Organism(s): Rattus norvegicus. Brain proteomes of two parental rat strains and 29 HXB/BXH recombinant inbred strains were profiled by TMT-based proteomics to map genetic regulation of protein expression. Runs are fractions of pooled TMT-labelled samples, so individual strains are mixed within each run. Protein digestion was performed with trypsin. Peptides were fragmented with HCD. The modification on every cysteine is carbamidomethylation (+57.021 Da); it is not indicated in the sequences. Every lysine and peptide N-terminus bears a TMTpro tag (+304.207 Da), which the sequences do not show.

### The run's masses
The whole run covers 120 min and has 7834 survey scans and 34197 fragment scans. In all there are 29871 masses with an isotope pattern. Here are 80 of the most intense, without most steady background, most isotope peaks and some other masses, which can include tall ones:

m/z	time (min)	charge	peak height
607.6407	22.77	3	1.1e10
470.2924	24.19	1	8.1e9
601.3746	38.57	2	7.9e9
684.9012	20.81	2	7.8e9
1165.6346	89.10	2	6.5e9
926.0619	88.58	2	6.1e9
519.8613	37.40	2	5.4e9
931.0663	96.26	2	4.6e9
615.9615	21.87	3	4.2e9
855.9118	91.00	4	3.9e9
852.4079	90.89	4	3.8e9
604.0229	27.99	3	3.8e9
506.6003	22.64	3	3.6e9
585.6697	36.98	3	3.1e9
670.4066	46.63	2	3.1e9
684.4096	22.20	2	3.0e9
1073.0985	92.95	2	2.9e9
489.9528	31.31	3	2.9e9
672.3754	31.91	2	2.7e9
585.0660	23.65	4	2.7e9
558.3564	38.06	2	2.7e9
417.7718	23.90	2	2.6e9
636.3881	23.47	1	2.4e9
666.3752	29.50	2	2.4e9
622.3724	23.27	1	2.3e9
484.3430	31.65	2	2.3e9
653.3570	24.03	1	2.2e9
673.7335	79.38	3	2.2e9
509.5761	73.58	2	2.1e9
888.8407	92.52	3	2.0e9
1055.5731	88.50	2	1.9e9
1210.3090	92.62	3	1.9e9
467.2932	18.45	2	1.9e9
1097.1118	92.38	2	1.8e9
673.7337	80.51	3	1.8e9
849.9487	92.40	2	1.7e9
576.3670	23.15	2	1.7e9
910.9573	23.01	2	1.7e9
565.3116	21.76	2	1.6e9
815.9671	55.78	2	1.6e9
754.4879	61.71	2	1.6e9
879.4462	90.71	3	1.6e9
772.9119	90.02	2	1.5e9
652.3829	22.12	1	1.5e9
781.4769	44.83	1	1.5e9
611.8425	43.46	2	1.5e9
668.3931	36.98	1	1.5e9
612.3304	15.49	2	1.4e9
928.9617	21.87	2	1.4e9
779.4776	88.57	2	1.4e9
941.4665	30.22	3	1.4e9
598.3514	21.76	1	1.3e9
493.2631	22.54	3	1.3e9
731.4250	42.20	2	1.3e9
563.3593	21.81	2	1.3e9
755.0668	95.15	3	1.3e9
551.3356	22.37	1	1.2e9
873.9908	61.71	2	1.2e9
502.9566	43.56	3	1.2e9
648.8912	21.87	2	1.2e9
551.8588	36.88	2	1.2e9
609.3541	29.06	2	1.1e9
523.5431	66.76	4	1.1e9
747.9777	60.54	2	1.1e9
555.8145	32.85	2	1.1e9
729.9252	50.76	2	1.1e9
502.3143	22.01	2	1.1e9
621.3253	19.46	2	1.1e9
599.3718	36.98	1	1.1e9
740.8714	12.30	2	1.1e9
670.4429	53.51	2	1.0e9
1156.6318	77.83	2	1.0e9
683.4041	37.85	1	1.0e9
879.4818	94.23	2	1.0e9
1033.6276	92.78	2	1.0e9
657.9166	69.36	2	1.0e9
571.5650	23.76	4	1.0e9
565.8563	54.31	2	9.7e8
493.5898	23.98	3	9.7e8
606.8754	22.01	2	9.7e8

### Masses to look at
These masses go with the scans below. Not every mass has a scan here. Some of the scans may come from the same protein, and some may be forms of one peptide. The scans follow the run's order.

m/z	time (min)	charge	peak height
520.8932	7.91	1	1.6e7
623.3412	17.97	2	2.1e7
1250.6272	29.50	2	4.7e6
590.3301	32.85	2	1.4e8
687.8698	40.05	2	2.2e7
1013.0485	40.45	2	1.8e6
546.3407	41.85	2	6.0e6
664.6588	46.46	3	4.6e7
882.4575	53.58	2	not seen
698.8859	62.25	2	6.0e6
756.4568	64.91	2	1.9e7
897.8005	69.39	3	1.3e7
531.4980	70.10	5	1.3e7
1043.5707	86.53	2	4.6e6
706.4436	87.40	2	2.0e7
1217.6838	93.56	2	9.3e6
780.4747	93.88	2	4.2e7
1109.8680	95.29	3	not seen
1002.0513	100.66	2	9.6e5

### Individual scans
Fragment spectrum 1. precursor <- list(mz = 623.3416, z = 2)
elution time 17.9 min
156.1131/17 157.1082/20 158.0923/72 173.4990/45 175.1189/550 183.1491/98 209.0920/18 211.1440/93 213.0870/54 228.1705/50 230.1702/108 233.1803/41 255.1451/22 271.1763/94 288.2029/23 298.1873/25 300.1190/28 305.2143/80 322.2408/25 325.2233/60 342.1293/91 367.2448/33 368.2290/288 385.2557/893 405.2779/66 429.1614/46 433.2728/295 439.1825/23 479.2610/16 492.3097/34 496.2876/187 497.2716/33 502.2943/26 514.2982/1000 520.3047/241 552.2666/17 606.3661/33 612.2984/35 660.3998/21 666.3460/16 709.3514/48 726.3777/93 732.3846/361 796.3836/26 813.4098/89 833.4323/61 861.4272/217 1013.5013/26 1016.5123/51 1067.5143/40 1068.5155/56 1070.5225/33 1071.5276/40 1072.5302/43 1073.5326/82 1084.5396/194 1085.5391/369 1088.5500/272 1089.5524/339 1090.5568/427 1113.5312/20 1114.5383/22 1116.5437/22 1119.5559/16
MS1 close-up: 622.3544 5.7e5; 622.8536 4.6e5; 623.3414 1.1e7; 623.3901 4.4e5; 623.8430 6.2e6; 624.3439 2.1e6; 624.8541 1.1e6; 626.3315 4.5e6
Identified fragments: 175.1189 [y1]; 288.2029 [y2]; 385.2557 [y3]; 514.2982 [y4]; 726.3777 [y6]; 813.4098 [y7]; 433.2728 [b1]; 520.3047 [b2]; 732.3846 [b4]; 861.4272 [b5]; 157.1082 [y1-18]; 158.0923 [y1-17]; 271.1763 [y2-17]; 367.2448 [y3-18]; 368.2290 [y3-17]; 496.2876 [y4-18]; 497.2716 [y4-17]; 612.2984 [y5-17]; 709.3514 [y6-17]; 796.3836 [y7-17]; 502.2943 [b2-18]; 405.2779 [a1]; 492.3097 [a2]; 833.4323 [a5]; 183.1491 [int(PL-28)]; 211.1440 [int(PL)]; 213.0870 [int(PD)]; 300.1190 [int(SPD)]; 342.1293 [int(PDE)]; 429.1614 [int(SPDE)]; 439.1825 [int(PDEP)]; 552.2666 [int(PDEPL)]; 305.2143 [intact tag]
Top hit: QSPDEPLR, probability 99%
From: TAR DNA-binding protein 43 (Tardbp, A0A8I6GLU8)

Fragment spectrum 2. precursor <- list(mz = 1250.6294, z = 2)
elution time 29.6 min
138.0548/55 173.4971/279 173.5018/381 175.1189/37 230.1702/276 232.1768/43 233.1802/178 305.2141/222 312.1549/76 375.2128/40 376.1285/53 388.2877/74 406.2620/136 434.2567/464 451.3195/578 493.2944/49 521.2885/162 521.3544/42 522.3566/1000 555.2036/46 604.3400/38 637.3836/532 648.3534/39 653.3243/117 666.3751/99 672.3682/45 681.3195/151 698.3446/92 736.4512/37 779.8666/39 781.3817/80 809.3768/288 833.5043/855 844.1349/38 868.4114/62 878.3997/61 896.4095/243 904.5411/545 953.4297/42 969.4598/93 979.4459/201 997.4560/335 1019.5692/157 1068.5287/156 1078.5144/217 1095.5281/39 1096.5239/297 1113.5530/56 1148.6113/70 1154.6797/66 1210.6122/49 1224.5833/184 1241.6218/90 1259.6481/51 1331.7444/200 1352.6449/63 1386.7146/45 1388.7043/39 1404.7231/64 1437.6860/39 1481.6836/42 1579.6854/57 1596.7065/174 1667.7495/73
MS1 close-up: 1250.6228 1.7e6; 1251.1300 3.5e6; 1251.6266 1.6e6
Identified fragments: 451.3195 [y1]; 522.3566 [y2]; 637.3836 [y3]; 736.4512 [y4]; 833.5043 [y5]; 904.5411 [y6]; 1019.5692 [y7]; 1148.6113 [y8]; 1404.7231 [y10]; 434.2567 [b1]; 521.2885 [b2]; 681.3195 [b3]; 809.3768 [b4]; 896.4095 [b5]; 997.4560 [b6]; 1096.5239 [b7]; 1224.5833 [b8]; 1352.6449 [b9]; 1481.6836 [b10]; 1596.7065 [b11]; 1667.7495 [b12]; 1259.6481 [y9-17]; 1386.7146 [y10-18]; 878.3997 [b5-18]; 979.4459 [b6-18]; 1078.5144 [b7-18]; 1579.6854 [b11-17]; 406.2620 [a1]; 493.2944 [a2]; 653.3243 [a3]; 781.3817 [a4]; 868.4114 [a5]; 969.4598 [a6]; 1068.5287 [a7]; 1241.6218 [p-18(2+)]; 312.1549 [int(PVD)]; 376.1285 [int(SCQ)]; 305.2141 [intact tag]
Top hit: ESCQSTVQQEDAPVDAK, probability 99%
From: RB1-inducible coiled-coil protein 1 (Rb1cc1, D3ZHK4)

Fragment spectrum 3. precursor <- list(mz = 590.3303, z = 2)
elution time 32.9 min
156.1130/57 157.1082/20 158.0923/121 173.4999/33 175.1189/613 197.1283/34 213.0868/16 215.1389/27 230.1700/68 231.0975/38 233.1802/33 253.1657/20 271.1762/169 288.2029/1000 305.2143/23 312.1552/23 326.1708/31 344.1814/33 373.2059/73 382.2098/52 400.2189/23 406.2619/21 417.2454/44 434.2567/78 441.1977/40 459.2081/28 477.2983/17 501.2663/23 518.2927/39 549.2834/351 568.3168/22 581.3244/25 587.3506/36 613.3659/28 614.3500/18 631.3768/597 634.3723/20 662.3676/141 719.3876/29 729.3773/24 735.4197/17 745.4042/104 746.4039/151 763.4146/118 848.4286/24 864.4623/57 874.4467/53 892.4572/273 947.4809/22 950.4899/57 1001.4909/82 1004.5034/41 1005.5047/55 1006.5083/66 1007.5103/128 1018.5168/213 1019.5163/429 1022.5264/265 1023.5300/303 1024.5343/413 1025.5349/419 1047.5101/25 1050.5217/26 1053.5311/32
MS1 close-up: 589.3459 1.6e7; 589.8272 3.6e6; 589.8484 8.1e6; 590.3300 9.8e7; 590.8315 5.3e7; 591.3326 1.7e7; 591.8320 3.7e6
Identified fragments: 175.1189 [y1]; 288.2029 [y2]; 417.2454 [y3]; 518.2927 [y4]; 631.3768 [y5]; 746.4039 [y6]; 434.2567 [b1]; 549.2834 [b2]; 662.3676 [b3]; 763.4146 [b4]; 892.4572 [b5]; 157.1082 [y1-18]; 158.0923 [y1-17]; 271.1762 [y2-17]; 400.2189 [y3-17]; 501.2663 [y4-17]; 613.3659 [y5-18]; 614.3500 [y5-17]; 729.3773 [y6-17]; 745.4042 [b4-18]; 874.4467 [b5-18]; 406.2619 [a1]; 634.3723 [a3]; 735.4197 [a4]; 864.4623 [a5]; 581.3244 [p-18(2+)]; 197.1283 [int(LT-18)]; 213.0868 [int(TE-18)]; 215.1389 [int(LT)]; 231.0975 [int(TE)]; 326.1708 [int(LTE-18)]; 344.1814 [int(LTE)]; 459.2081 [int(DLTE)]; 305.2143 [intact tag]
Top hit: EDLTEIR, probability 99%
From: Large ribosomal subunit protein uL10 (Rplp0, P19945)

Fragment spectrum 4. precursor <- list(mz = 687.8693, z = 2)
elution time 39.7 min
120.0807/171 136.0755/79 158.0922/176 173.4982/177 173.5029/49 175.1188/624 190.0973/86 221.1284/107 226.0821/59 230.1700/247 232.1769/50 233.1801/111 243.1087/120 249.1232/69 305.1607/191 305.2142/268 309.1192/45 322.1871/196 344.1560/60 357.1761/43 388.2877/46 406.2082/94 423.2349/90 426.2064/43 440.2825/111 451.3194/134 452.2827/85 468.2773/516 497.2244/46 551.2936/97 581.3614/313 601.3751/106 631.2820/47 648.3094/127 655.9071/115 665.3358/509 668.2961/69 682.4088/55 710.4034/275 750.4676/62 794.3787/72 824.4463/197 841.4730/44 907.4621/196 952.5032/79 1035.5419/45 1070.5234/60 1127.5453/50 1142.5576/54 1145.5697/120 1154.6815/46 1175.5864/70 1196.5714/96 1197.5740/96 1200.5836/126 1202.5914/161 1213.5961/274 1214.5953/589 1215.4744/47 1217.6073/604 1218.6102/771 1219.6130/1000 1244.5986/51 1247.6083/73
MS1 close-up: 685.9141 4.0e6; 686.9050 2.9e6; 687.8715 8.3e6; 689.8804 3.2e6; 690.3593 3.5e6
Identified fragments: 175.1188 [y1]; 322.1871 [y2]; 423.2349 [y3]; 551.2936 [y4]; 665.3358 [y5]; 794.3787 [y6]; 907.4621 [y7]; 468.2773 [b1]; 581.3614 [b2]; 710.4034 [b3]; 824.4463 [b4]; 952.5032 [b5]; 158.0922 [y1-17]; 305.1607 [y2-17]; 406.2082 [y3-17]; 648.3094 [y5-17]; 1035.5419 [b6-18]; 440.2825 [a1]; 682.4088 [a3]; 344.1560 [int(NQT)]; 357.1761 [int(LEN)]; 120.0807 [F immonium]; 136.0755 [Y immonium]; 305.2142 [intact tag]
Top hit: YLENQTFR, probability 99%
From: Kinesin-like protein KIF2A (Kif2a, Q9WV63)

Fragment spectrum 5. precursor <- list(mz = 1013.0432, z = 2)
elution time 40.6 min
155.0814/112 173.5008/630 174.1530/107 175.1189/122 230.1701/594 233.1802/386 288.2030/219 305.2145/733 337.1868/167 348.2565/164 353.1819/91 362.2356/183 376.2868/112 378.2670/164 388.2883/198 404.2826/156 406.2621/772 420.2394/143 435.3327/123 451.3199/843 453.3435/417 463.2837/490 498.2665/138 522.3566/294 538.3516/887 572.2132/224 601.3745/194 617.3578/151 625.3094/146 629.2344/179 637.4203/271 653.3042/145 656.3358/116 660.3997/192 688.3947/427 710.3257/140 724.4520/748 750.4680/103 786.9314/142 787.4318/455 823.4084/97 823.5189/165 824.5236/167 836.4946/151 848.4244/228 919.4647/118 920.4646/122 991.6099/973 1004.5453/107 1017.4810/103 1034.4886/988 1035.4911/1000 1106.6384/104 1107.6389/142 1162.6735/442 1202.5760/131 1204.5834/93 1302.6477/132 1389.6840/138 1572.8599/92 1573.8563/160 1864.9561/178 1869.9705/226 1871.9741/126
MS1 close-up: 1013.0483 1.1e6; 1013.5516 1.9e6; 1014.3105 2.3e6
Identified fragments: 451.3199 [y1]; 538.3516 [y2]; 637.4203 [y3]; 724.4520 [y4]; 823.5189 [y5]; 991.6099 [y7]; 1106.6384 [y8]; 406.2621 [b1]; 463.2837 [b2]; 617.3578 [b4]; 688.3947 [b5]; 848.4244 [b6]; 919.4647 [b7]; 1034.4886 [b8]; 1202.5760 [b10]; 378.2670 [a1]; 660.3997 [a5]; 1004.5453 [p-17(2+)]; 155.0814 [int(GP)]; 572.2132 [int(PGACAD)]; 305.2145 [intact tag]; 824.5236 [y5 isotope]; 920.4646 [b7 isotope]; 1035.4911 [b8 isotope]; 1107.6389 [y8 isotope]
Top hit: TGPGACADPAVSVSK, probability 90%
From: Deoxyuridine 5'-triphosphate nucleotidohydrolase (Dut, P70583)

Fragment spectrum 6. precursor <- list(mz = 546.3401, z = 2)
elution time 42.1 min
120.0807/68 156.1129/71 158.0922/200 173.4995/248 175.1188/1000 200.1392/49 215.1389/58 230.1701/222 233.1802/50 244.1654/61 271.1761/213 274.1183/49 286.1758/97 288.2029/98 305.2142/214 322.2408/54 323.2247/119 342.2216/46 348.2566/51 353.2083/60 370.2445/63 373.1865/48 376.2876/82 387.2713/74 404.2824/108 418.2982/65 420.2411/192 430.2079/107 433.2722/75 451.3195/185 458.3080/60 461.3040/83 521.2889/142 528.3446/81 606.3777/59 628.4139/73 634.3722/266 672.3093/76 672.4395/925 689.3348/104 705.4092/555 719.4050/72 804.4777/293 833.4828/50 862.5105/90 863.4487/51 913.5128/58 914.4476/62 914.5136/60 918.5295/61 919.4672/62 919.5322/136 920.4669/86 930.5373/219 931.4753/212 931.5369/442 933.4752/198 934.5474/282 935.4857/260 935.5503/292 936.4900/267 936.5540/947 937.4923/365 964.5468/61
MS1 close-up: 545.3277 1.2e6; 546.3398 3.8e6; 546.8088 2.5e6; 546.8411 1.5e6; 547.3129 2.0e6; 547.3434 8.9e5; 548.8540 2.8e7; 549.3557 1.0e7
Identified fragments: 175.1188 [y1]; 288.2029 [y2]; 387.2713 [y3]; 458.3080 [y4]; 672.4395 [y6]; 420.2411 [b1]; 521.2889 [b2]; 634.3722 [b3]; 705.4092 [b4]; 804.4777 [b5]; 158.0922 [y1-17]; 271.1761 [y2-17]; 370.2445 [y3-17]; 606.3777 [a3]; 286.1758 [int(TLA)]; 305.2142 [intact tag]
Top hit: DTLAVIR, probability 85%
From: Membrane-associated guanylate kinase, WW and PDZ domain-containing protein 3 (Magi3, Q9JK71)

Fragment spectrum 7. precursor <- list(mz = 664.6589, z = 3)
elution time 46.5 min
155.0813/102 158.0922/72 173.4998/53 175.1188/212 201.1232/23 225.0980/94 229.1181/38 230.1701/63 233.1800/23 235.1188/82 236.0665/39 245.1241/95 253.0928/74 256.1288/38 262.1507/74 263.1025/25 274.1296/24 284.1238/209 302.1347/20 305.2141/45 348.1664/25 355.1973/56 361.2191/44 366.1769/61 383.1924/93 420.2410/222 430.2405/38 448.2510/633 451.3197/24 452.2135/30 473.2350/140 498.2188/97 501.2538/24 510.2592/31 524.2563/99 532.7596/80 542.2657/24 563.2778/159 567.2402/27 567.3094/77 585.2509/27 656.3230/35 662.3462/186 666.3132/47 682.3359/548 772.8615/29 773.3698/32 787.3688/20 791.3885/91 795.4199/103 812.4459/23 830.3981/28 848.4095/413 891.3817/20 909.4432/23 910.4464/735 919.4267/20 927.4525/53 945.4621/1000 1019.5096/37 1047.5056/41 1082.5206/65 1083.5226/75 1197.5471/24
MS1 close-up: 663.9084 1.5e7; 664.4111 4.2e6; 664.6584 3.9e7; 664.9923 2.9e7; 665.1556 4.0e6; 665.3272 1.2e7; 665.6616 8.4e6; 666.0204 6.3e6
Identified fragments: 175.1188 [y1]; 262.1507 [y2]; 361.2191 [y3]; 448.2510 [y4]; 563.2778 [y5]; 662.3462 [y6]; 791.3885 [y7]; 848.4095 [y8]; 945.4621 [y9]; 473.2350 [y9(2+)]; 1082.5206 [y10]; 1197.5471 [y11]; 420.2410 [b1]; 567.3094 [b2]; 682.3359 [b3]; 795.4199 [b4]; 910.4464 [b5]; 1047.5056 [b6]; 524.2563 [b6(2+)]; 772.8615 [b11(2+)]; 158.0922 [y1-17]; 245.1241 [y2-17]; 430.2405 [y4-18]; 830.3981 [y8-18]; 927.4525 [y9-18]; 532.7596 [y10-18(2+)]; 1019.5096 [a6]; 155.0813 [int(PG)]; 201.1232 [int(DL-28)]; 225.0980 [int(DH-28)]; 229.1181 [int(DL)]; 235.1188 [int(HP)]; 253.0928 [int(DH)]; 263.1025 [int(FD)]; 284.1238 [int(PGE)]; 302.1347 [int(VDS)]; 366.1769 [int(LDH)]; 383.1924 [int(PGEV)]; 498.2188 [int(PGEVD)]; 585.2509 [int(PGEVDS)]; 305.2141 [intact tag]; 773.3698 [b11(2+) isotope]; 1083.5226 [y10 isotope]
Top hit: DFDLDHPGEVDSVSR, probability 99%
From: Splicing factor, arginine/serine-rich 14 (Predicted) (Sugp2, A6KA71)

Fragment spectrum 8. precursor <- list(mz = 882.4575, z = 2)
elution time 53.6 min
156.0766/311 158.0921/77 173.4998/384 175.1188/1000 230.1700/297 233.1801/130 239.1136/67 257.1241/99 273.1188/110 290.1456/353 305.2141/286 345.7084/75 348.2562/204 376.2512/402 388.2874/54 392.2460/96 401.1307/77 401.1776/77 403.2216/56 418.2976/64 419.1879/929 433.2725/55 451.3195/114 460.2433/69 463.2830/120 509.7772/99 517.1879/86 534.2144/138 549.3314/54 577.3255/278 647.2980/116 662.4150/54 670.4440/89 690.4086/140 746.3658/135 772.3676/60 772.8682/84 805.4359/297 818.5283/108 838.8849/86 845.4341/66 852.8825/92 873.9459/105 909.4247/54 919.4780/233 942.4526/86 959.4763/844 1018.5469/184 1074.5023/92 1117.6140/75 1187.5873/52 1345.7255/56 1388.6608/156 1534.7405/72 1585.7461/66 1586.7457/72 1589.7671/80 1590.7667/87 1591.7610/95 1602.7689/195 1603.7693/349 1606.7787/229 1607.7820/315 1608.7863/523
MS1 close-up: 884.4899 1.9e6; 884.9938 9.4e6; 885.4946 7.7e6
Identified fragments: 175.1188 [y1]; 290.1456 [y2]; 419.1879 [y3]; 534.2144 [y4]; 647.2980 [y5]; 746.3658 [y6]; 845.4341 [y7]; 959.4763 [y8]; 1074.5023 [y9]; 1187.5873 [y10]; 1388.6608 [y12]; 376.2512 [b1]; 463.2830 [b2]; 577.3255 [b3]; 690.4086 [b4]; 805.4359 [b5]; 919.4780 [b6]; 1018.5469 [b7]; 1117.6140 [b8]; 1345.7255 [b10]; 158.0921 [y1-17]; 273.1188 [y2-17]; 401.1776 [y3-18]; 517.1879 [y4-17]; 942.4526 [y8-17]; 348.2562 [a1]; 549.3314 [a3]; 662.4150 [a4]; 873.9459 [p-17(2+)]; 305.2141 [intact tag]
Top hit: ASNIDNVVLDEDR, probability 99%
From: Transcription elongation factor SPT5 (Supt5h, A0A8I5ZR84)

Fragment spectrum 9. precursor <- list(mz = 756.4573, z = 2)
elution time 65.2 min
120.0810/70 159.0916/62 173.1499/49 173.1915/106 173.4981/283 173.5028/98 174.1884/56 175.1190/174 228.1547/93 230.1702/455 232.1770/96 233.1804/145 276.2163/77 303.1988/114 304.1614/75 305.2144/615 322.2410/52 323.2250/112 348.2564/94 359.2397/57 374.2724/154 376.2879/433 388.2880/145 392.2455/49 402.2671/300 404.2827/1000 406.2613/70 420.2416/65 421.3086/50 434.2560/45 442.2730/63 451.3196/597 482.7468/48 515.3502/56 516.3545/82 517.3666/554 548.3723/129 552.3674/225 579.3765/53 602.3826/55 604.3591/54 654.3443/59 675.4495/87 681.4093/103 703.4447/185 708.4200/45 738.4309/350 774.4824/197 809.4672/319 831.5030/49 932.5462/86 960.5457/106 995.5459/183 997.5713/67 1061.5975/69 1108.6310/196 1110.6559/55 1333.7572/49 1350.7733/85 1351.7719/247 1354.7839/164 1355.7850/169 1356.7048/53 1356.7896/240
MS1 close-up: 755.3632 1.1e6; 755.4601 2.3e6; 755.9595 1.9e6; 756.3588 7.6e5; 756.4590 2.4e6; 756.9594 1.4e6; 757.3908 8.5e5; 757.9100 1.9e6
Identified fragments: 451.3196 [y1]; 552.3674 [y2]; 809.4672 [y4]; 995.5459 [y5]; 1108.6310 [y6]; 404.2827 [b1]; 517.3666 [b2]; 703.4447 [b3]; 960.5457 [b5]; 1061.5975 [b6]; 376.2879 [a1]; 675.4495 [a3]; 932.5462 [a5]; 159.0916 [W immonium]; 305.2144 [intact tag]
Top hit: VIWEQTK, probability 35% or VIWQETK, probability 10%
These differ by one swap of neighbours.
From: Transient receptor potential cation channel subfamily M member 8 (Trpm8, Q8R455), if the peptide is right

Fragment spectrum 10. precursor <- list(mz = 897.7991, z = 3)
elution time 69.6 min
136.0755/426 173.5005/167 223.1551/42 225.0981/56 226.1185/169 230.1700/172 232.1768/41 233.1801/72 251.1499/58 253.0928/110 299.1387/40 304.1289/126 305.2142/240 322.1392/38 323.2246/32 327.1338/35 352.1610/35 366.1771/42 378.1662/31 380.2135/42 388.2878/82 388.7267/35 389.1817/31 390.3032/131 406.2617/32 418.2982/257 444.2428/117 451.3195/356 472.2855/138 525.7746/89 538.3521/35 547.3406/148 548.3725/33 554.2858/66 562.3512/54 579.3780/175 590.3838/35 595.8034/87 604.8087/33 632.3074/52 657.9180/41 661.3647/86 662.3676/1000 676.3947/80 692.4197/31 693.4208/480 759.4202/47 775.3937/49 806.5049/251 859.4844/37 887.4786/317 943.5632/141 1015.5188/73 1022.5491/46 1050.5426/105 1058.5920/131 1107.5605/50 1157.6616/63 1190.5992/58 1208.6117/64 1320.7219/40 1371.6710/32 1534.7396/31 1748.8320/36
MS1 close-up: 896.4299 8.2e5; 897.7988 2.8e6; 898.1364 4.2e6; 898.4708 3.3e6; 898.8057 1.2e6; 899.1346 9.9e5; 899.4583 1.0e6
Identified fragments: 451.3195 [y1]; 579.3780 [y2]; 693.4208 [y3]; 806.5049 [y4]; 943.5632 [y5]; 472.2855 [y5(2+)]; 1058.5920 [y6]; 1157.6616 [y7]; 1320.7219 [y8]; 1015.5188 [y14(2+)]; 418.2982 [b1]; 547.3406 [b2]; 662.3676 [b3]; 759.4202 [b4]; 887.4786 [b5]; 1050.5426 [b6]; 1107.5605 [b7]; 1208.6117 [b8]; 1371.6710 [b9]; 1534.7396 [b10]; 1748.8320 [b12]; 562.3512 [y2-17]; 676.3947 [y3-17]; 1190.5992 [b8-18]; 390.3032 [a1]; 859.4844 [a5]; 1022.5491 [a6]; 223.1551 [int(HL-28)]; 225.0981 [int(DH-28)]; 226.1185 [int(PQ)]; 251.1499 [int(HL)]; 253.0928 [int(DH)]; 299.1387 [int(YY-28)]; 304.1289 [int(YGT-18)]; 322.1392 [int(YGT)]; 327.1338 [int(YY)]; 352.1610 [int(VDH)]; 366.1771 [int(DHL)]; 378.1662 [int(YVD)]; 389.1817 [int(PQY)]; 136.0755 [Y immonium]; 305.2142 [intact tag]
Top hit: IEDPQYGTYYVDHLNQK, probability 99%
From: Membrane-associated guanylate kinase, WW and PDZ domain-containing protein 3 (Magi3, Q9JK71)

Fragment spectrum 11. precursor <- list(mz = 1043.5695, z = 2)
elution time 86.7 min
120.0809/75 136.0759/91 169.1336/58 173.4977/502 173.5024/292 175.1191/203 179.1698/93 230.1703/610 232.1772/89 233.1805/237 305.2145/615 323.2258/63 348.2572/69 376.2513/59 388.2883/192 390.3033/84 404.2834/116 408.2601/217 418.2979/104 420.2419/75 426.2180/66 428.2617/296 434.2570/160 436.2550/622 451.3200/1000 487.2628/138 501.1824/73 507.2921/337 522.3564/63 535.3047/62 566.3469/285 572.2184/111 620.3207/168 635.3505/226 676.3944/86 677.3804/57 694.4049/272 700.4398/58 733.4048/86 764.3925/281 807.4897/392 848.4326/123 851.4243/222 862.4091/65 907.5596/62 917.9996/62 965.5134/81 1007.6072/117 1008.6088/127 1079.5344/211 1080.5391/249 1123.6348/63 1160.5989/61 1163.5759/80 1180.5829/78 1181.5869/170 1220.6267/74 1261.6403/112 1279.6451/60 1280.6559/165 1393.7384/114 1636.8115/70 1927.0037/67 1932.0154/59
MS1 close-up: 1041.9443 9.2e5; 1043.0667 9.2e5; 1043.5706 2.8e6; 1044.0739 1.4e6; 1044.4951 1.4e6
Identified fragments: 451.3200 [y1]; 566.3469 [y2]; 694.4049 [y3]; 807.4897 [y4]; 1007.6072 [y6]; 436.2550 [b1]; 507.2921 [b2]; 635.3505 [b3]; 764.3925 [b4]; 851.4243 [b5]; 1079.5344 [b7]; 1180.5829 [b8]; 1279.6451 [b9]; 676.3944 [y3-18]; 677.3804 [y3-17]; 1261.6403 [b9-18]; 408.2601 [a1]; 305.2145 [intact tag]; 1008.6088 [y6 isotope]; 1080.5391 [b7 isotope]
Top hit: MAQESLDTVLQDK, probability 99%
From: Splicing factor, arginine/serine-rich 14 (Predicted) (Sugp2, A6KA71)

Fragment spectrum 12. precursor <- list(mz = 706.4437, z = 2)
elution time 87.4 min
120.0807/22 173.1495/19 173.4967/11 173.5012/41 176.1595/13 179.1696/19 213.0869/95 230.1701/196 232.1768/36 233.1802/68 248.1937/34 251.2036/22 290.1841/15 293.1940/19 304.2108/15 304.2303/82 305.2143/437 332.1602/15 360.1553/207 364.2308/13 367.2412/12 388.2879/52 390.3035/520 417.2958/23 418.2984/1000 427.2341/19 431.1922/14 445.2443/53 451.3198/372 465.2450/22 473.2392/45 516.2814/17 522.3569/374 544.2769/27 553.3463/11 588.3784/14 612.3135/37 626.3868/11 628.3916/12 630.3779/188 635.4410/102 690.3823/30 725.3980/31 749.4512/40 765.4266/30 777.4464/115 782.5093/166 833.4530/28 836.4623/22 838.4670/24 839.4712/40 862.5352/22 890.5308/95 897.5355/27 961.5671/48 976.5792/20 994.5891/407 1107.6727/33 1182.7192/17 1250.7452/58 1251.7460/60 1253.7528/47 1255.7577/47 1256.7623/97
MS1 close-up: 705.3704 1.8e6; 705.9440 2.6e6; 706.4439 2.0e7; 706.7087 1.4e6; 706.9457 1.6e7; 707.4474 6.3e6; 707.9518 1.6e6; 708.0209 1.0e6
Identified fragments: 451.3198 [y1]; 522.3569 [y2]; 635.4410 [y3]; 782.5093 [y4]; 897.5355 [y5]; 994.5891 [y6]; 418.2984 [b1]; 630.3779 [b3]; 777.4464 [b4]; 890.5308 [b5]; 961.5671 [b6]; 976.5792 [y6-18]; 390.3035 [a1]; 749.4512 [a4]; 862.5352 [a5]; 213.0869 [int(PD)]; 360.1553 [int(PDF)]; 473.2392 [int(PDFL)]; 544.2769 [int(PDFLA)]; 120.0807 [F immonium]; 305.2143 [intact tag]
Top hit: LPDFLAK, probability 80% or LPDFIAK, probability 20%
I/L variants: identical fragment masses.
From: Adenosine deaminase (Ada, Q920P6) (or a close relative)

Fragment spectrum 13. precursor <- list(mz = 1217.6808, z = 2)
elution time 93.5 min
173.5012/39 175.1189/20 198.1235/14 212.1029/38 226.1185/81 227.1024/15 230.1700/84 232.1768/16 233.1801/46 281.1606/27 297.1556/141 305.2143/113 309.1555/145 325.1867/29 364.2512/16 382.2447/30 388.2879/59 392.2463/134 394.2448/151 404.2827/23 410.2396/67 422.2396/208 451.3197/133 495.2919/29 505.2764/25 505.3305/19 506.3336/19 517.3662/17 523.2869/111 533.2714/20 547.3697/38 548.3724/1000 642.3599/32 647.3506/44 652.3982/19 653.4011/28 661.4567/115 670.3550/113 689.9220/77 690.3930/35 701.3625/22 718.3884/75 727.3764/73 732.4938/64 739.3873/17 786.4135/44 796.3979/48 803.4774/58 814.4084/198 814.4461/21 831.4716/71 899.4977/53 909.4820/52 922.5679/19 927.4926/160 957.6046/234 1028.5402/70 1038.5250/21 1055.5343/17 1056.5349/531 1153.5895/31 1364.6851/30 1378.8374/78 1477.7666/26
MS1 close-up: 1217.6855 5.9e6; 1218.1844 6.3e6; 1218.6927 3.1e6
Identified fragments: 451.3197 [y1]; 548.3724 [y2]; 661.4567 [y3]; 732.4938 [y4]; 957.6046 [y6]; 1378.8374 [y10]; 689.9220 [y10(2+)]; 392.2463 [b1]; 523.2869 [b2]; 670.3550 [b3]; 727.3764 [b4]; 814.4084 [b5]; 927.4926 [b6]; 1056.5349 [b7]; 1153.5895 [b8]; 1364.6851 [b10]; 1477.7666 [b11]; 505.2764 [b2-18]; 796.3979 [b5-18]; 909.4820 [b6-18]; 1038.5250 [b7-18]; 364.2512 [a1]; 495.2919 [a2]; 642.3599 [a3]; 786.4135 [a5]; 899.4977 [a6]; 1028.5402 [a7]; 198.1235 [int(PQ-28)]; 212.1029 [int(PN)]; 226.1185 [int(PQ)]; 227.1024 [int(EP)]; 297.1556 [int(PQA)]; 309.1555 [int(PPN)]; 325.1867 [int(PNI)]; 410.2396 [int(IPQA)]; 422.2396 [int(PPNI)]; 647.3506 [int(PPNIPQ)]; 305.2143 [intact tag]
Top hit: SMFGSLEPPNIPQALPK, probability 99%
From: Phosphoinositide 3-kinase regulatory subunit 4 (Pik3r4, P0C0R5)

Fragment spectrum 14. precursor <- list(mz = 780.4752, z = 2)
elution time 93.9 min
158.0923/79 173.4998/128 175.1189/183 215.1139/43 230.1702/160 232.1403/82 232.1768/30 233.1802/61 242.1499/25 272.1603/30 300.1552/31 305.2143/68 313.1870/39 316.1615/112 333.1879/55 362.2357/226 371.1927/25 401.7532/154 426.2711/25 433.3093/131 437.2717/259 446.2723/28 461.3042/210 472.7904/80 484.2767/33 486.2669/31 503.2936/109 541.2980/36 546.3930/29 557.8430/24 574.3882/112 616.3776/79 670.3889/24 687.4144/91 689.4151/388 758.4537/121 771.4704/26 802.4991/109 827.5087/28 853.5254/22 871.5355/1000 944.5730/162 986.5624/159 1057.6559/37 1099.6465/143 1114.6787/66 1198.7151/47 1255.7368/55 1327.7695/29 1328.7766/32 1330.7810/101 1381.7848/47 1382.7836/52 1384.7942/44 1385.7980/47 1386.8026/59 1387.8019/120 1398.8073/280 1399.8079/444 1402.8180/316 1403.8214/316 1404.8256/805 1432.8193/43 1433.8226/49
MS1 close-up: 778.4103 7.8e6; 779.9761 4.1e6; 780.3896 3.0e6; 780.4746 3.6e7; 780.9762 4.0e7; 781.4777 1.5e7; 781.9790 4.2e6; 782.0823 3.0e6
Identified fragments: 175.1189 [y1]; 232.1403 [y2]; 333.1879 [y3]; 446.2723 [y4]; 503.2936 [y5]; 616.3776 [y6]; 687.4144 [y7]; 758.4537 [y8]; 871.5355 [y9]; 986.5624 [y10]; 1099.6465 [y11]; 1198.7151 [y12]; 362.2357 [b1]; 461.3042 [b2]; 574.3882 [b3]; 689.4151 [b4]; 802.4991 [b5]; 944.5730 [b7]; 1057.6559 [b8]; 1114.6787 [b9]; 158.0923 [y1-17]; 215.1139 [y2-17]; 316.1615 [y3-17]; 486.2669 [y5-17]; 670.3889 [y7-17]; 853.5254 [y9-18]; 433.3093 [a2]; 546.3930 [a3]; 771.4704 [p-18(2+)]; 242.1499 [int(ALG)]; 272.1603 [int(GIT)]; 300.1552 [int(DLA)]; 313.1870 [int(AALG)]; 371.1927 [int(DLAA)]; 305.2143 [intact tag]
Top hit: GVIDLAALGITGR, probability 99%
From: Phosphoinositide 3-kinase regulatory subunit 4 (Pik3r4, P0C0R5)

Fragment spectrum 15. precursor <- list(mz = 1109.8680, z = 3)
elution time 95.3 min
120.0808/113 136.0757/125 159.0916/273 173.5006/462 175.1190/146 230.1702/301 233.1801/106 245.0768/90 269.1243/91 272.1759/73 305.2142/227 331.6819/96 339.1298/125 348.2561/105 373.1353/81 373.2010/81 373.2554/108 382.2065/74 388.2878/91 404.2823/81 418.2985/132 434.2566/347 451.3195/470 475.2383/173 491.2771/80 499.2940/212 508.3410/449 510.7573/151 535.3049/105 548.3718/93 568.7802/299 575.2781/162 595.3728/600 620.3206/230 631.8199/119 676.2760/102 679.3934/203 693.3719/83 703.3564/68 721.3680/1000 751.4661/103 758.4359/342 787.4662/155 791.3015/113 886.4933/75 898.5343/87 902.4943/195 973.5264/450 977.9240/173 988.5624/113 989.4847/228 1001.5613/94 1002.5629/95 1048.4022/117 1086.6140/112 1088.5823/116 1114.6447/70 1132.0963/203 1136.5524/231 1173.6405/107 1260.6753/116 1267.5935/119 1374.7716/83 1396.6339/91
Identified fragments: 451.3195 [y1]; 508.3410 [y2]; 595.3728 [y3]; 758.4359 [y4]; 886.4933 [y5]; 973.5264 [y6]; 1086.6140 [y7]; 1173.6405 [y8]; 1260.6753 [y9]; 434.2566 [b1]; 491.2771 [b2]; 620.3206 [b3]; 721.3680 [b4]; 989.4847 [b7]; 1136.5524 [b8]; 1267.5935 [b9]; 1396.6339 [b10]; 703.3564 [b4-18]; 693.3719 [a4]; 245.0768 [int(ED)]; 269.1243 [int(PGN)]; 373.1353 [int(DEQ)]; 676.2760 [int(PGNFME)]; 120.0808 [F immonium]; 136.0757 [Y immonium]; 159.0916 [W immonium]; 305.2142 [intact tag]
Top hit: EGETPGNFMEDEQWLSSISQYSGK, probability 99%
From: SPARC/osteonectin, cwcv and kazal like domains proteoglycan 2 (Spock2, A0ABK0M3A9)

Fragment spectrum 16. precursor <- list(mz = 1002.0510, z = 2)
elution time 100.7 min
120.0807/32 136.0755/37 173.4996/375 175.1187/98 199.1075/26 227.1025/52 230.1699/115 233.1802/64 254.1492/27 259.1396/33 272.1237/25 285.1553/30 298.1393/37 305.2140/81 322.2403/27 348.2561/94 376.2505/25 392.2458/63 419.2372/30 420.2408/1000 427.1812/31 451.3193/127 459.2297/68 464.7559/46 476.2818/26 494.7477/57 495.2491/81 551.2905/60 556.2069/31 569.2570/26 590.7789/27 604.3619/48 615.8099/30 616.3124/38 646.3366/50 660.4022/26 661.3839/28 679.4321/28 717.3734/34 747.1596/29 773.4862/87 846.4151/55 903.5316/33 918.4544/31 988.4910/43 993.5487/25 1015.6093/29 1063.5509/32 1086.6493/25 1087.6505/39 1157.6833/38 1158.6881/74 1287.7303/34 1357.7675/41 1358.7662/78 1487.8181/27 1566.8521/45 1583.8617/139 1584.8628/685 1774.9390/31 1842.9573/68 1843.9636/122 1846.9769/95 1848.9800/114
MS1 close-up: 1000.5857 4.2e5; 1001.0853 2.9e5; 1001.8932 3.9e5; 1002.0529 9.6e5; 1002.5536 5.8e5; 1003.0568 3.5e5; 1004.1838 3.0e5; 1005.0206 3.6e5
Identified fragments: 175.1187 [y1]; 476.2818 [y4]; 660.4022 [y6]; 773.4862 [y7]; 1015.6093 [y9]; 1086.6493 [y10]; 1157.6833 [y11]; 1357.7675 [y13]; 1583.8617 [y15]; 420.2408 [b1]; 646.3366 [b3]; 717.3734 [b4]; 846.4151 [b5]; 988.4910 [b7]; 259.1396 [y2-17]; 392.2458 [a1]; 272.1237 [int(AEA)]; 298.1393 [int(PEA)]; 427.1812 [int(PEAE)]; 569.2570 [int(PEAEAA)]; 305.2140 [intact tag]
Top hit: DPEAEAALELALSITR, probability 99%
From: Valine--tRNA ligase (Vars1, Q04462)

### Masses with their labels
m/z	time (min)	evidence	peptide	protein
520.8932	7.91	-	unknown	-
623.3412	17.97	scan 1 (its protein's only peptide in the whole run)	QSPDEPLR	Tardbp (rests on one peptide)
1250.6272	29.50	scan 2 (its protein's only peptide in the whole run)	ESCQSTVQQEDAPVDAK	Rb1cc1 (rests on one peptide)
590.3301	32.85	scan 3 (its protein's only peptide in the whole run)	EDLTEIR	Rplp0 (rests on one peptide)
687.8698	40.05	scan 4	YLENQTFR	Kif2a
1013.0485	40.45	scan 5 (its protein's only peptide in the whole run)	TGPGACADPAVSVSK	Dut (rests on one peptide)
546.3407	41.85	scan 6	DTLAVIR	Magi3
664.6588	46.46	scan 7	DFDLDHPGEVDSVSR	Sugp2
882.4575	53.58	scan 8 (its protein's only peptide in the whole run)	ASNIDNVVLDEDR	Supt5h (rests on one peptide)
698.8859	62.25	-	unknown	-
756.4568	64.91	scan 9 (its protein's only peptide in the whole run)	VIWEQTK (only a guess)	Trpm8, if the peptide is right (rests on one peptide)
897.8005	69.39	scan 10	IEDPQYGTYYVDHLNQK	Magi3
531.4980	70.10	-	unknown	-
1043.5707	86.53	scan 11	MAQESLDTVLQDK	Sugp2
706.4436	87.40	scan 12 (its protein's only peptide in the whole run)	LPDFLAK (I or L uncertain)	Ada (or a close relative) (rests on one peptide)
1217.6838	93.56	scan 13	SMFGSLEPPNIPQALPK	Pik3r4
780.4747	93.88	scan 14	GVIDLAALGITGR	Pik3r4
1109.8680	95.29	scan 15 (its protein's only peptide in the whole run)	EGETPGNFMEDEQWLSSISQYSGK	Spock2 (rests on one peptide)
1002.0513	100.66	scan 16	DPEAEAALELALSITR	Vars1

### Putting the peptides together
- Scans 6 and 10: 2 peptides of Membrane-associated guanylate kinase, WW and PDZ domain-containing protein 3 (Magi3, Q9JK71). These scans cover residues 88-94 and 351-367 of its 1470 residues.
- Scans 7 and 11: 2 peptides of Splicing factor, arginine/serine-rich 14 (Predicted) (Sugp2, A6KA71). These scans cover residues 6-18 and 181-195 of its 1068 residues.
- Scans 13 and 14: 2 peptides of Phosphoinositide 3-kinase regulatory subunit 4 (Pik3r4, P0C0R5). These scans cover residues 817-829 and 861-877 of its 1358 residues.